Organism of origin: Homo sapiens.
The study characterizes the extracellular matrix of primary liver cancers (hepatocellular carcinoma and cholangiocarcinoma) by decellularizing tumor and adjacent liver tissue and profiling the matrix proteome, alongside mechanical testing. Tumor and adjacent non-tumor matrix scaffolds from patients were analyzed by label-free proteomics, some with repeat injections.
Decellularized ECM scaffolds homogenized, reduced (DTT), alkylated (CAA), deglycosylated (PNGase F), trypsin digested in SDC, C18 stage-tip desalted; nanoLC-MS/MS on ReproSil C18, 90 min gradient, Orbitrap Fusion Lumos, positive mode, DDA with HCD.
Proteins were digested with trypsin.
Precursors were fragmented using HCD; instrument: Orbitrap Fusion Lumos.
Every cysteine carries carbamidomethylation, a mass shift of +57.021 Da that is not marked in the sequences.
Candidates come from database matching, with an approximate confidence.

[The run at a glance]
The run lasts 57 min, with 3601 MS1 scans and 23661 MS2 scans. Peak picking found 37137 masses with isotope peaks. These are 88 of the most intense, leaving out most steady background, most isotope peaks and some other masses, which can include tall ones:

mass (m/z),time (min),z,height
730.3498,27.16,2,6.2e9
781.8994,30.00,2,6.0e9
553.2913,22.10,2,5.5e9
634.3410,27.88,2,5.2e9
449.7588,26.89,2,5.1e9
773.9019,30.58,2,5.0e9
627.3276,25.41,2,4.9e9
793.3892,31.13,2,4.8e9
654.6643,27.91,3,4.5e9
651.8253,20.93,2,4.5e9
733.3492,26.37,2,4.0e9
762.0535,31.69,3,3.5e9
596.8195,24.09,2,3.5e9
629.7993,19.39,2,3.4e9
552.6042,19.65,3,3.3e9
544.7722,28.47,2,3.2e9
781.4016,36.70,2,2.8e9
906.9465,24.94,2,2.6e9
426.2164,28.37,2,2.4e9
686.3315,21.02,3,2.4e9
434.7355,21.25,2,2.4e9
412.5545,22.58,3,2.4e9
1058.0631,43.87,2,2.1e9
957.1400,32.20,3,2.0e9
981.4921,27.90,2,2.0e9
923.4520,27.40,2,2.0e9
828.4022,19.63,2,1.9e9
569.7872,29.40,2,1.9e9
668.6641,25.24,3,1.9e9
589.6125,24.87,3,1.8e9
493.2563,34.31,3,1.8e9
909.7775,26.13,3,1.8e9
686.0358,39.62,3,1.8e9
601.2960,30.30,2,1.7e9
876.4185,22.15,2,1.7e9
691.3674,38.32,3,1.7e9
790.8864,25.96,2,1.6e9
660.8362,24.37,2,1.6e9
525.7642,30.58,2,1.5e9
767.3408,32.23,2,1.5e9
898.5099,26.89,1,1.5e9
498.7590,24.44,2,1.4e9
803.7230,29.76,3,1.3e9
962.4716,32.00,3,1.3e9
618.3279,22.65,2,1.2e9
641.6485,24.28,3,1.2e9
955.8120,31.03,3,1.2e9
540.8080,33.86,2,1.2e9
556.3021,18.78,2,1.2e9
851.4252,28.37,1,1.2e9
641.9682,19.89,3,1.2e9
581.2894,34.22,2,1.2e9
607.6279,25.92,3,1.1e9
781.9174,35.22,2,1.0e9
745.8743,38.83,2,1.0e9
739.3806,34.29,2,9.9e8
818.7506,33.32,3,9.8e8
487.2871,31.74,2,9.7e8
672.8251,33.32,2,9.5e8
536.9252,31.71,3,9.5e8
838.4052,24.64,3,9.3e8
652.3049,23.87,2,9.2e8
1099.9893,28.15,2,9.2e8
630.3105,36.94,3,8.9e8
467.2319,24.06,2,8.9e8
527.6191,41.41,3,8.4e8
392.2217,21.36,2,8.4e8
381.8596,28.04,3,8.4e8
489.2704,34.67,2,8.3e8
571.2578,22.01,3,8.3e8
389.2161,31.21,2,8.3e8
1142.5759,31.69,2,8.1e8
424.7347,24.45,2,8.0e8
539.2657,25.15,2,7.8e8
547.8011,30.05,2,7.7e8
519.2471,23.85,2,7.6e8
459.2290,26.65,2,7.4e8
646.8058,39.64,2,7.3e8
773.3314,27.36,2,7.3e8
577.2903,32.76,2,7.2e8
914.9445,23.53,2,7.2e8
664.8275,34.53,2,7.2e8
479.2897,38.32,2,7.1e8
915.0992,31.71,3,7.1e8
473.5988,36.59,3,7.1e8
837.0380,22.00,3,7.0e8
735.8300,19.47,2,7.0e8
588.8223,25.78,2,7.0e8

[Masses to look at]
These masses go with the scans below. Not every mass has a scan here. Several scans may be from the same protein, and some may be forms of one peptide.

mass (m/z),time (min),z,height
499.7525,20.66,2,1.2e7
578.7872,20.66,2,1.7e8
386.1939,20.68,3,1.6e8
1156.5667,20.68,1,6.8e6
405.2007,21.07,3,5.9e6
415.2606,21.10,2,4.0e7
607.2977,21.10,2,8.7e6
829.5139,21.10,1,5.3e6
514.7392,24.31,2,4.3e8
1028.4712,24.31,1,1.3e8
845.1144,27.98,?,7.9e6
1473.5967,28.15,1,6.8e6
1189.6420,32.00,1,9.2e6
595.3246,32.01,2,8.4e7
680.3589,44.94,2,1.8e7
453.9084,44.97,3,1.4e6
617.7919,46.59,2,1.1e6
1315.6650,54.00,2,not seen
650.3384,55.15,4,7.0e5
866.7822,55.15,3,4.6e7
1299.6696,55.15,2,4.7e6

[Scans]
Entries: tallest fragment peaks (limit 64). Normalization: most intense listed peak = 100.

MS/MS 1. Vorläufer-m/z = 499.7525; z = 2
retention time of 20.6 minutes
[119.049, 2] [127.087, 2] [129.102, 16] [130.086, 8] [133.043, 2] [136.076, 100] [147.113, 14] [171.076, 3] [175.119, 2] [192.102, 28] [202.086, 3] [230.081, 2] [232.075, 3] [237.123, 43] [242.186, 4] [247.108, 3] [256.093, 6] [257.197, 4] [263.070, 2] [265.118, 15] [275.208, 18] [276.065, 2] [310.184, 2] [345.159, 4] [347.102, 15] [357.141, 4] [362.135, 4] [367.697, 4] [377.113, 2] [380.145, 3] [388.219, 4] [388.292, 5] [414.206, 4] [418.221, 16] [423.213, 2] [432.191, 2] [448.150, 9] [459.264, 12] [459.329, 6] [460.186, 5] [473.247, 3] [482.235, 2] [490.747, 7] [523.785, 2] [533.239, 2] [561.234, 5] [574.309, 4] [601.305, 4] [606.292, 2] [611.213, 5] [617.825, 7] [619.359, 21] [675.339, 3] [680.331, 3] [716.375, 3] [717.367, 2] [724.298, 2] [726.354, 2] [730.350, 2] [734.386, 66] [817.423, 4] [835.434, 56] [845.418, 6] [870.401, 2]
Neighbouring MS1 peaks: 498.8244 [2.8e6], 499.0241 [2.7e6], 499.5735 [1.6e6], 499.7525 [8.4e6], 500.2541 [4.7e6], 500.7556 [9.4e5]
Labelled peaks: y1 +K 147.113, y2 +K 275.208, y3 +I 388.292, y4 +A 459.329, y5 +C 619.359, y5(2+) 310.184, y6 +D 734.386, y6(2+) 367.697, y7 +T 835.434, y7(2+) 418.221, b2 +YT 265.118, b3 +D 380.145, b5 +CA 611.213, b6 +I 724.298, y1-H2O 129.102, y1-NH3 130.086, y2-H2O 257.197, y6-H2O 716.375, y6-NH3 717.367, y7-H2O 817.423, b2-H2O 247.108, b3-H2O 362.135, a2 237.123, precursor-H2O(2+) 490.747, internal CA 232.075, internal IK 242.186, internal DC 276.065, internal CAI 345.159, internal DCA 347.102, internal TDC 377.113, internal TDCA 448.150, internal DCAI 460.186, C(cam) immonium 133.043, Y immonium 136.076
Matches:
1. YTDCAIKK [confident, 99%]
From: Collagen alpha-1(VI) chain (COL6A1, P12109)

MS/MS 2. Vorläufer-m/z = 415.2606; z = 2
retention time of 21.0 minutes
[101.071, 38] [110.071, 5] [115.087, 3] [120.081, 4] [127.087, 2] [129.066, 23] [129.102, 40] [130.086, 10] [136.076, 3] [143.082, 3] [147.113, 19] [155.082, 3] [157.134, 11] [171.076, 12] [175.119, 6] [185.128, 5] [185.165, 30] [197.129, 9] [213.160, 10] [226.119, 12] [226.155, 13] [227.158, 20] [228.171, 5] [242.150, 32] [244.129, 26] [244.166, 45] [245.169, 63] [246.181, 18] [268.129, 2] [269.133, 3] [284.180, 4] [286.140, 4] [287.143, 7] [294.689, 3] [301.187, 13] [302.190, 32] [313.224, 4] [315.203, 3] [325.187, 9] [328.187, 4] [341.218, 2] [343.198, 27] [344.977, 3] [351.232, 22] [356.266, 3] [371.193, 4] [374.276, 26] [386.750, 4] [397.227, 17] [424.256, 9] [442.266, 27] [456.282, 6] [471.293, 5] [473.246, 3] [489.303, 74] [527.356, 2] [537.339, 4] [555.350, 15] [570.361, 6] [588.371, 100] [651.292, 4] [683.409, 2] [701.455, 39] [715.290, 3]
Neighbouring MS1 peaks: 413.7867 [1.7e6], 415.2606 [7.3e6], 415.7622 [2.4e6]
Labelled peaks: y1 +K 147.113, y2 +V 246.181, y3 +K 374.276, y4 +D 489.303, y5 +V 588.371, y5(2+) 294.689, y6 +L 701.455, y6(2+) 351.232, y7(2+) +A 386.750, b2 +GA 129.066, b3 +L 242.150, b4 +V 341.218, b7 +DKV 683.409, y1-H2O 129.102, y1-NH3 130.086, y2-H2O 228.171, y3-H2O 356.266, y4-H2O 471.293, y5-H2O 570.361, a2 101.071, a4 313.224, internal AL-CO 157.134, internal AL 185.128, internal LV-CO 185.165, internal LV 213.160, internal DK 244.129, internal LVD 328.187, internal VDK 343.198, internal VDKV 442.266, internal LVDK 456.282
Matches:
1. GALVDKVK [confident, 99%]
From: Collagen alpha-1(VI) chain (COL6A1, P12109)

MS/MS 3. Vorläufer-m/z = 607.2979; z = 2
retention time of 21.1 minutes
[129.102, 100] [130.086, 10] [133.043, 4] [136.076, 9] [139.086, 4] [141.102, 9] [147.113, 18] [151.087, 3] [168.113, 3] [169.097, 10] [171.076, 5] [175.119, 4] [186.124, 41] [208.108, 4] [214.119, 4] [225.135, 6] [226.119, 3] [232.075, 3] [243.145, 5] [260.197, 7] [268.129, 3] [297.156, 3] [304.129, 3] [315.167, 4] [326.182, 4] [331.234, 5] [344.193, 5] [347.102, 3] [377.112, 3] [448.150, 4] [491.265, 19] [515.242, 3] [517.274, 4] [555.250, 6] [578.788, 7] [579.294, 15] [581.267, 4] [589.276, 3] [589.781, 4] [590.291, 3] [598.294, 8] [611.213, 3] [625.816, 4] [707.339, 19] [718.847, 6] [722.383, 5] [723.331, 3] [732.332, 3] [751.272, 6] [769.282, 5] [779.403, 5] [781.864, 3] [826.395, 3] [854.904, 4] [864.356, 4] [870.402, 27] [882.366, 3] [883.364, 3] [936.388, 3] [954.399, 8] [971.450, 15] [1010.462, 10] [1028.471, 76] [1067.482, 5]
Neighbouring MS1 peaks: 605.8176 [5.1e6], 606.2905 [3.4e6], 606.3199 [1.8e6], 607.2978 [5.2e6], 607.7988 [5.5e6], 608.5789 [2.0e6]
Labelled peaks: y1 +K 147.113, y2 +I 260.197, y3 +A 331.234, y4 +C 491.265, y6 +TD 707.339, y7 +Y 870.402, y8 +T 971.450, y9 +G 1028.471, y10(2+) +K 578.788, b2 +GK 186.124, b3 +G 243.145, b4 +T 344.193, b7 +YTD 723.331, b8 +C 883.364, b9 +A 954.399, b10 +I 1067.482, y1-H2O 129.102, y1-NH3 130.086, y9-H2O 1010.462, b2-H2O 168.113, b2-NH3 169.097, b3-H2O 225.135, b3-NH3 226.119, b4-H2O 326.182, b6-H2O 590.291, b9-H2O 936.388, precursor-H2O(2+) 598.294, internal CA 232.075, internal DCA 347.102, internal TDC 377.112, internal TDCA 448.150, C(cam) immonium 133.043, Y immonium 136.076
Matches:
1. GKGTYTDCAIK [confident, 99%]
From: Collagen alpha-1(VI) chain (COL6A1, P12109)

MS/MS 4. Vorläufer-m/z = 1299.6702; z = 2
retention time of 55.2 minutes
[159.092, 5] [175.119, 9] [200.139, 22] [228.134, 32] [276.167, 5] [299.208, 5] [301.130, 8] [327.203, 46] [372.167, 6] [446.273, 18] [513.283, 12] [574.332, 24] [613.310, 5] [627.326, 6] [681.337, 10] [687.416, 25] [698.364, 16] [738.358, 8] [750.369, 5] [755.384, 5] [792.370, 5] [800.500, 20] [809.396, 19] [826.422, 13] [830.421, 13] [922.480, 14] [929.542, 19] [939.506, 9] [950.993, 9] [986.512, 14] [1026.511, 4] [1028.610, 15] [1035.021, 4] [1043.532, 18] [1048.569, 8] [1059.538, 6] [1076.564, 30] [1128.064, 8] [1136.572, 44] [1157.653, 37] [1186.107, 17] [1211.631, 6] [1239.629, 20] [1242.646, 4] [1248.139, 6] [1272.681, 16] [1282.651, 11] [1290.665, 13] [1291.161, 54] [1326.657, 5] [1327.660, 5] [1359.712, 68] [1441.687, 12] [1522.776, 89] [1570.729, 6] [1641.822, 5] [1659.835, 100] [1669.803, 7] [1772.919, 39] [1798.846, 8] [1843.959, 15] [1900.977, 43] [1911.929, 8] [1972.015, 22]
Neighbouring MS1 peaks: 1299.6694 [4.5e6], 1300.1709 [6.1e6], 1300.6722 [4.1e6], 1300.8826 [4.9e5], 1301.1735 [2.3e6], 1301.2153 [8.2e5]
Labelled peaks: y1 +R 175.119, y2 +T 276.167, y4 +GL 446.273, y5 +Q 574.332, y6 +I 687.416, y7 +I 800.500, y8 +E 929.542, y9 +V 1028.610, y10 +E 1157.653, y11 +D 1272.681, y12 +S 1359.712, y13 +Y 1522.776, y14 +H 1659.835, y14(2+) 830.421, y15 +L 1772.919, y16 +A 1843.959, y16(2+) 922.480, y17 +G 1900.977, y17(2+) 950.993, y18 +A 1972.015, y18(2+) 986.512, y19(2+) +N 1043.532, y20(2+) +W 1136.572, y21(2+) +V 1186.107, y22(2+) +L 1242.646, b2 +NL 228.134, b3 +V 327.203, b4 +W 513.283, b5 +N 627.326, b6 +A 698.364, b7 +G 755.384, b8 +A 826.422, b9 +L 939.506, b10 +H 1076.564, b11 +Y 1239.629, b12 +S 1326.657, b13 +D 1441.687, b14 +E 1570.729, b15 +V 1669.803, b16 +E 1798.846, b17 +I 1911.929, y14-H2O 1641.822, y19-NH3(2+) 1035.021, y20-NH3(2+) 1128.064, b6-NH3 681.337, b7-NH3 738.358, b8-NH3 809.396, b10-NH3 1059.538, a2 200.139, a3 299.208, a10 1048.569, a11 1211.631, precursor-H2O(2+) 1290.665, precursor-NH3(2+) 1291.161, internal WN 301.130, internal WNA 372.167, W immonium 159.092, b12 13C 1327.660
Matches:
1. NLVWNAGALHYSDEVEIIQGLTR [confident, 99%]
From: Collagen alpha-1(VI) chain (COL6A1, P12109)

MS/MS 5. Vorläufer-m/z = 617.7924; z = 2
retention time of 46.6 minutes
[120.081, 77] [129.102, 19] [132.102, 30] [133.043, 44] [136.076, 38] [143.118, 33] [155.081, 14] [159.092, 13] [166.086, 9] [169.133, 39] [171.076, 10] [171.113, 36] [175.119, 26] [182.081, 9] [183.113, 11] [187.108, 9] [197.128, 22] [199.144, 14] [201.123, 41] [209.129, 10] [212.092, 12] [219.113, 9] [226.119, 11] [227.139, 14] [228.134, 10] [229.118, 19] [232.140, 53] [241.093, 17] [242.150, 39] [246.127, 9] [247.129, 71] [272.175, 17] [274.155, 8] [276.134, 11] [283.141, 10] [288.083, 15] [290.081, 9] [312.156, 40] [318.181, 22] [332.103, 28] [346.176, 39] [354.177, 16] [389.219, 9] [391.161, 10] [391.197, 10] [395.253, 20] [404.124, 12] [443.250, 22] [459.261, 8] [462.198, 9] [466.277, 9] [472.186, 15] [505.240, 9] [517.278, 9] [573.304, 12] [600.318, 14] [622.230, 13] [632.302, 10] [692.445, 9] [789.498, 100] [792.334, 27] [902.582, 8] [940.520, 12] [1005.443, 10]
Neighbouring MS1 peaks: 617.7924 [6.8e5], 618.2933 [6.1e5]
Labelled peaks: y1 +L 132.102, y2 +D 247.129, y4 +PV 443.250, b2 +AV 171.113, b3 +A 242.150, b4 +F 389.219, b5 +Q 517.278, b6 +D 632.302, b7 +C 792.334, y2-H2O 229.118, a2 143.118, internal PVD 312.156, internal VAF 318.181, internal FQD 391.161, internal QDC 404.124, internal AFQD 462.198, internal DCPV 472.186, F immonium 120.081, C(cam) immonium 133.043
Matches:
1. AVAFQDCPVDL [confident, 99%]
From: Collagen alpha-1(VI) chain (COL6A1, P12109)

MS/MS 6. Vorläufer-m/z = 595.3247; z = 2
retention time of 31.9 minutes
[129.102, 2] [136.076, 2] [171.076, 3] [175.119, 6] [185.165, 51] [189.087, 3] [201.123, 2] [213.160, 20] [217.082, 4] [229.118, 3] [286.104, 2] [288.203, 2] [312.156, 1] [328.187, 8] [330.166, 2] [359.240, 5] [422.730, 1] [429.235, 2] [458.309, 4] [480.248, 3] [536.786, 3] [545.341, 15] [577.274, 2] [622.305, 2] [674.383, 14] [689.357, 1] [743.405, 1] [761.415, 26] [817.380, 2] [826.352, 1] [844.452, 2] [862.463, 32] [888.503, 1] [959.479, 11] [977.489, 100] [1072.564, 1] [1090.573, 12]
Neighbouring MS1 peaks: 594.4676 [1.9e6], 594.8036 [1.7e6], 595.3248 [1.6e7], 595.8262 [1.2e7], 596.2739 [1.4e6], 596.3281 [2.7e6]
Labelled peaks: y1 +R 175.119, y2 +L 288.203, y3 +A 359.240, y4 +V 458.309, y5 +S 545.341, y6 +E 674.383, y7 +S 761.415, y8 +T 862.463, y9 +D 977.489, y10 +L 1090.573, b2 +VL 213.160, b3 +D 328.187, b4 +T 429.235, y7-H2O 743.405, y8-H2O 844.452, y8-H2O(2+) 422.730, y9-H2O 959.479, y9-H2O(2+) 480.248, y10-H2O 1072.564, y10-H2O(2+) 536.786, a2 185.165, internal TS-H2O 171.076, internal TS 189.087, internal LD-CO 201.123, internal DT 217.082, internal LD 229.118, internal LDT-H2O 312.156, internal LDT 330.166
Matches:
1. VLDTSESVALR [confident, 99%]
From: Collagen alpha-1(VI) chain (COL6A1, P12109)

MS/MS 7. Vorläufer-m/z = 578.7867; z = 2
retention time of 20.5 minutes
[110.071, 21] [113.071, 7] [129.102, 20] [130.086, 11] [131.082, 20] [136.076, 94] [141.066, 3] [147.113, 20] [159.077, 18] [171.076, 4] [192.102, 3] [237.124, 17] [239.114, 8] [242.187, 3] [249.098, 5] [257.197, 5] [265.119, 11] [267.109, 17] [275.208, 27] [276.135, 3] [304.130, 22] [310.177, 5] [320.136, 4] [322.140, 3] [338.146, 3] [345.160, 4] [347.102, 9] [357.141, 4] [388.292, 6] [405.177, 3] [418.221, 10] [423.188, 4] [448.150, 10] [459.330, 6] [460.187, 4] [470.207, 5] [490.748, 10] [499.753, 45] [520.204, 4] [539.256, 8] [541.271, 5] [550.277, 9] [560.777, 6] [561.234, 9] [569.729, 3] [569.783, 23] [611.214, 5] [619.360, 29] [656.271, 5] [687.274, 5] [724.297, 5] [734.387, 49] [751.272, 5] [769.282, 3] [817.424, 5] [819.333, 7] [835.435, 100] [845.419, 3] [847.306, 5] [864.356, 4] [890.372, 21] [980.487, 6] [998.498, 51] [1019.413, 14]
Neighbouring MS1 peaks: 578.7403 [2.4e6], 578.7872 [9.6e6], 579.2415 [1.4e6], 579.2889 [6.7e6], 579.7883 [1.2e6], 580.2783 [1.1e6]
Against scan 1, the neutral mass is about 158.07 Da heavier. The two peak together, so the shorter may have broken off the longer in the ion source. Recurring here: scan 1's y1, y2, y3, y4, y5, y6, y7 and y7(2+). Shifted by that mass: that scan's b2 to 423.188 (b4 here), b5 to 769.282 (b7 here).
Labelled peaks: y1 +K 147.113, y2 +K 275.208, y3 +I 388.292, y4 +A 459.330, y5 +C 619.360, y6 +D 734.387, y7 +T 835.435, y7(2+) 418.221, y8 +Y 998.498, y8(2+) 499.753, y9(2+) +T 550.277, b2 +GT 159.077, b3 +Y 322.140, b4 +T 423.188, b7 +DCA 769.282, y1-H2O 129.102, y1-NH3 130.086, y2-H2O 257.197, y7-H2O 817.424, y8-H2O 980.487, y8-H2O(2+) 490.748, y9-H2O(2+) 541.271, b2-H2O 141.066, b3-H2O 304.130, b4-H2O 405.177, b5-H2O 520.204, b7-H2O 751.272, b8-H2O 864.356, a2 131.082, precursor-H2O(2+) 569.783, internal TY-CO 237.124, internal IK 242.187, internal TY 265.119, internal CAI 345.160, internal DCA 347.102, internal TDCA 448.150, internal DCAI 460.187, Y immonium 136.076
Matches:
1. GTYTDCAIKK [confident, 99%]
From: Collagen alpha-1(VI) chain (COL6A1, P12109)

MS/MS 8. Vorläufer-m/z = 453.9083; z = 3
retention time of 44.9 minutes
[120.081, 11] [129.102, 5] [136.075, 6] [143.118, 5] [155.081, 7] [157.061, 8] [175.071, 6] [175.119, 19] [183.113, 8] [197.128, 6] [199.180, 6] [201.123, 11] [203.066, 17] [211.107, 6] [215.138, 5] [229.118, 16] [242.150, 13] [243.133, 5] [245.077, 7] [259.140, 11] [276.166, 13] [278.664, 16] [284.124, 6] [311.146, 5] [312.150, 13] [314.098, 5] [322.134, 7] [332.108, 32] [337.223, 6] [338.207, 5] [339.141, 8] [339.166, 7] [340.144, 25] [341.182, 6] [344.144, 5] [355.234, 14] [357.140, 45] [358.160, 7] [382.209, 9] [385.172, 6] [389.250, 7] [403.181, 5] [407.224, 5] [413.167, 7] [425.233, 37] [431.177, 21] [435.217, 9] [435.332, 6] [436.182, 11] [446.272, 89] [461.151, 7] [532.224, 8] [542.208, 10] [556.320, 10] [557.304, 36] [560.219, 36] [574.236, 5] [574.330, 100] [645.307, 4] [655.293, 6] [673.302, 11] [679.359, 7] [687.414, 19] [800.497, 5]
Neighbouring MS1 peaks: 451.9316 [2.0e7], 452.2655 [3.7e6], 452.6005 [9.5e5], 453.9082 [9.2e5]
Compared with scan 4, the neutral mass is about 1238.62 Da lighter. Shared peaks include that scan's y1, y2, y4, y5, y6 and y7. Shifted by that mass: that scan's b13 to 203.066 (b2 here), b14 to 332.108 (b3 here), b15 to 431.177 (b4 here), b16 to 560.219 (b5 here), b17 to 673.302 (b6 here).
Labelled peaks: y1 +R 175.119, y2 +T 276.166, y3 +L 389.250, y4 +G 446.272, y5 +Q 574.330, y6 +I 687.414, y7 +I 800.497, b2 +SD 203.066, b3 +E 332.108, b4 +V 431.177, b5 +E 560.219, b6 +I 673.302, y2-NH3 259.140, y5-H2O 556.320, y5-NH3 557.304, y5-H2O(2+) 278.664, b3-H2O 314.098, b4-H2O 413.167, b5-H2O 542.208, b6-H2O 655.293, a2 175.071, a4 403.181, a5 532.224, a6 645.307, internal LT-H2O 197.128, internal EV-CO 201.123, internal EV-H2O 211.107, internal LT 215.138, internal EV 229.118, internal IQ 242.150, internal EI 243.133, internal DE 245.077, internal DEV 344.144, internal IIQ 355.234, internal EVE 358.160
Matches:
1. SDEVEIIQGLTR [confident, 99%]
From: Collagen alpha-1(VI) chain (COL6A1, P12109)

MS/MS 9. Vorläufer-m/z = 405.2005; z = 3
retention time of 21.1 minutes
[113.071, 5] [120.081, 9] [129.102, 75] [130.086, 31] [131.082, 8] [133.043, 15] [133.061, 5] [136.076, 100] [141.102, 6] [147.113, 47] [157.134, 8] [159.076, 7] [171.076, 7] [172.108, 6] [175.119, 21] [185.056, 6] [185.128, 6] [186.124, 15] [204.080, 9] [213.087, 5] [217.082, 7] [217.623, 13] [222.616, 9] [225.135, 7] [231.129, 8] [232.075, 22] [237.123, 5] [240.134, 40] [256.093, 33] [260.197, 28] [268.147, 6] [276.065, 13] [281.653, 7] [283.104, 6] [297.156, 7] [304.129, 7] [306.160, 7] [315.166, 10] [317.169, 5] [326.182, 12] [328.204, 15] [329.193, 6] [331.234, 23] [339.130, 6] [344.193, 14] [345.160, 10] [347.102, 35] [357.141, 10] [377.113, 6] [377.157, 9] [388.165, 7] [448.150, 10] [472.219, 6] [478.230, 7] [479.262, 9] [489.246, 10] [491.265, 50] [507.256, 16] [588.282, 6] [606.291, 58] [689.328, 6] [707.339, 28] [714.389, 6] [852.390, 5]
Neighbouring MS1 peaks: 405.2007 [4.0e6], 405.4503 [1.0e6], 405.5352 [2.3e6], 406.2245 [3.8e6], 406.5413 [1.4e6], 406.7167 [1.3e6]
The same neutral mass as scan 3, in a different charge state and at about the same time. The peaks in common include that scan's b2, b4, y1, y2, y3, y4 and y6.
Labelled peaks: y1 +K 147.113, y2 +I 260.197, y3 +A 331.234, y4 +C 491.265, y5 +D 606.291, y6 +T 707.339, b2 +GK 186.124, b4 +GT 344.193, b5 +Y 507.256, y1-H2O 129.102, y1-NH3 130.086, y5-H2O 588.282, y6-H2O 689.328, y7-H2O 852.390, b3-H2O 225.135, b3-H2O(2+) 113.071, b4-H2O 326.182, b5-H2O 489.246, a5 479.262, internal GT-CO 131.082, internal AI-CO 157.134, internal GT 159.076, internal AI 185.128, internal CA-CO 204.080, internal TD 217.082, internal CA 232.075, internal DC 276.065, internal CAI 345.160, internal DCA 347.102, internal TDC 377.113, internal TDCA 448.150, C(cam) immonium 133.043, Y immonium 136.076
Matches:
1. GKGTYTDCAIK [confident, 99%]
From: Collagen alpha-1(VI) chain (COL6A1, P12109)

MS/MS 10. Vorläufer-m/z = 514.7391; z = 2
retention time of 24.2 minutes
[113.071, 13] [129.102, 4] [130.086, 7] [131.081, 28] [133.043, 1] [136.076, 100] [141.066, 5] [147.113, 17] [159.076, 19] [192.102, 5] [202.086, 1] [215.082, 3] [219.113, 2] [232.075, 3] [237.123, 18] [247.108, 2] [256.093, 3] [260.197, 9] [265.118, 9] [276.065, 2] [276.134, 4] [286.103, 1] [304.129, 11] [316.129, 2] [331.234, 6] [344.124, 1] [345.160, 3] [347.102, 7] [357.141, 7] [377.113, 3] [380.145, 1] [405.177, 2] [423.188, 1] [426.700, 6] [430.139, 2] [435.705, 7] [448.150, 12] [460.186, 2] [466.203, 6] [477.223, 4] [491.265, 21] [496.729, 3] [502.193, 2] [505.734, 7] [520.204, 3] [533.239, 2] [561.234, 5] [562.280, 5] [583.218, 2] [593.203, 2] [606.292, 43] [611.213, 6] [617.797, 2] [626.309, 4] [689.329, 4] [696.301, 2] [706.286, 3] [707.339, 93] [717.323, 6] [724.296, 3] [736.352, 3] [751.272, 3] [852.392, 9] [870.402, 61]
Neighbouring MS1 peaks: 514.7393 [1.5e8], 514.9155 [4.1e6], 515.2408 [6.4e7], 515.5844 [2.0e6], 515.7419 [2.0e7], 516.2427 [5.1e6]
Against scan 7, the neutral mass is about 128.10 Da lighter. Shared peaks include scan 7's b2, b4 and y1. Moved by the same mass: scan 7's y3 to 260.197 (y2 here), y4 to 331.234 (y3 here), y5 to 491.265 (y4 here), y6 to 606.292 (y5 here), y7 to 707.339 (y6 here).
Labelled peaks: y1 +K 147.113, y2 +I 260.197, y3 +A 331.234, y4 +C 491.265, y5 +D 606.292, y6 +T 707.339, y7 +Y 870.402, y7(2+) 435.705, b2 +GT 159.076, b4 +YT 423.188, y1-H2O 129.102, y1-NH3 130.086, y6-H2O 689.329, y7-H2O 852.392, y7-H2O(2+) 426.700, y8-H2O(2+) 477.223, b2-H2O 141.066, b3-H2O 304.129, b4-H2O 405.177, b5-H2O 520.204, b7-H2O 751.272, a2 131.081, precursor-H2O(2+) 505.734, internal CA 232.075, internal TY-CO 237.123, internal TY-H2O 247.108, internal TY 265.118, internal DC 276.065, internal CAI 345.160, internal DCA 347.102, internal TDC 377.113, internal YTD 380.145, internal TDCA 448.150, internal DCAI 460.186, C(cam) immonium 133.043, Y immonium 136.076
Matches:
1. GTYTDCAIK [confident, 99%]
From: Collagen alpha-1(VI) chain (COL6A1, P12109)

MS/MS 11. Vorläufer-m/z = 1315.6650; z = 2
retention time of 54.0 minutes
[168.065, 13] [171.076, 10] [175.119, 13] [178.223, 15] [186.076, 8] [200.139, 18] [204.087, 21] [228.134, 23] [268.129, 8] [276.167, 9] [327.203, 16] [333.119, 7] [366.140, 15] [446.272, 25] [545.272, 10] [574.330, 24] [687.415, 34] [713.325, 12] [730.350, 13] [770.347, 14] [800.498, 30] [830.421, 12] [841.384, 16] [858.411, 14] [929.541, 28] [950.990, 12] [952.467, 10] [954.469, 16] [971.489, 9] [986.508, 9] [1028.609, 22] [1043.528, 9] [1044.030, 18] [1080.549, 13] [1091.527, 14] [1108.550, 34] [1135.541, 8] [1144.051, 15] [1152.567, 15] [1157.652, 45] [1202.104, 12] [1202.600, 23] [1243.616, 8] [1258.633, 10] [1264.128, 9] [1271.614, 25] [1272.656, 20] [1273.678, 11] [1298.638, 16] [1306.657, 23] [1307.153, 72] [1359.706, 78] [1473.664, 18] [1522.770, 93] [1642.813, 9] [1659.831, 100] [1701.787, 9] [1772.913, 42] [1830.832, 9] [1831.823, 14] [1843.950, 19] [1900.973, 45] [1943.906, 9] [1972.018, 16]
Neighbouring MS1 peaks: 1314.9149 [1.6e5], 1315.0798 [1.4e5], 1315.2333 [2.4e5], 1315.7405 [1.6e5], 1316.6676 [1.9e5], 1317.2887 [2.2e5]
Against scan 4, this peptide measures about 31.99 Da heavier. Recurring here: scan 4's y14(2+), y15, y16, y17, y17(2+), y18, y18(2+) and y19(2+). Moved by the same mass: that scan's b4 to 545.272, b6 to 730.350, b8 to 858.411, b9 to 971.489, b10 to 1108.550.
Labelled peaks: y1 +R 175.119, y2 +T 276.167, y4 +GL 446.272, y5 +Q 574.330, y6 +I 687.415, y7 +I 800.498, y8 +E 929.541, y9 +V 1028.609, y10 +E 1157.652, y12 +SD 1359.706, y13 +Y 1522.770, y14 +H 1659.831, y14(2+) 830.421, y15 +L 1772.913, y16 +A 1843.950, y17 +G 1900.973, y17(2+) 950.990, y18 +A 1972.018, y18(2+) 986.508, y19(2+) +N 1043.528, y20(2+) +W(diox) 1152.567, y21(2+) +V 1202.104, y22(2+) +L 1258.633, b2 +NL 228.134, b3 +V 327.203, b4 +W(diox) 545.272, b6 +NA 730.350, b8 +GA 858.411, b9 +L 971.489, b10 +H 1108.550, b11 +Y 1271.614, b13 +SD 1473.664, b15 +EV 1701.787, b16 +E 1830.832, b17 +I 1943.906, y14-NH3 1642.813, y20-NH3(2+) 1144.051, b6-NH3 713.325, b7-NH3 770.347, b8-NH3 841.384, b9-NH3 954.469, b10-NH3 1091.527, a2 200.139, a11 1243.616, precursor-H2O(2+) 1306.657, precursor-NH3(2+) 1307.153, internal W(diox)N 333.119, y19(2+) 13C 1044.030, y21(2+) 13C 1202.600, b16 13C 1831.823
Matches:
1. NLVW(diox)NAGALHYSDEVEIIQGLTR [probable, 90%]
From: Collagen alpha-1(VI) chain (COL6A1, P12109)

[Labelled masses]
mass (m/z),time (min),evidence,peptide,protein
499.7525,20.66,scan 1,YTDCAIKK,COL6A1
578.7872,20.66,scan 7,GTYTDCAIKK,COL6A1
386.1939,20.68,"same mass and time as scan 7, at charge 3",GTYTDCAIKK,COL6A1
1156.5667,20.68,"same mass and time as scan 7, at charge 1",GTYTDCAIKK,COL6A1
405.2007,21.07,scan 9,GKGTYTDCAIK,COL6A1
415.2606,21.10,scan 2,GALVDKVK,COL6A1
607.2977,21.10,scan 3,GKGTYTDCAIK,COL6A1
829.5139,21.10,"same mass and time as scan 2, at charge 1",GALVDKVK,COL6A1
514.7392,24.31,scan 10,GTYTDCAIK,COL6A1
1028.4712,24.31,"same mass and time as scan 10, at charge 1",GTYTDCAIK,COL6A1
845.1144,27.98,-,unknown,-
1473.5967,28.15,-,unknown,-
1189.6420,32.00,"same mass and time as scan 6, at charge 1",VLDTSESVALR,COL6A1
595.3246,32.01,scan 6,VLDTSESVALR,COL6A1
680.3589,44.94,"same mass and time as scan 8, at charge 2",SDEVEIIQGLTR,COL6A1
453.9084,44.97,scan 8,SDEVEIIQGLTR,COL6A1
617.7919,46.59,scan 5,AVAFQDCPVDL,COL6A1
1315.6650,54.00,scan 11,NLVW(diox)NAGALHYSDEVEIIQGLTR,COL6A1
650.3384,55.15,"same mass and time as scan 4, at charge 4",NLVWNAGALHYSDEVEIIQGLTR,COL6A1
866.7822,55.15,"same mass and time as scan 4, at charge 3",NLVWNAGALHYSDEVEIIQGLTR,COL6A1
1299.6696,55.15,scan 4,NLVWNAGALHYSDEVEIIQGLTR,COL6A1

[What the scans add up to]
- Scans 1, 2, 3, 4, 5, 6, 7, 8, 9, 10 and 11: 9 peptides of Collagen alpha-1(VI) chain (COL6A1, P12109). These scans cover residues 28-38, 41-51, 56-63, 83-105 and 124-135 of its 1028 residues.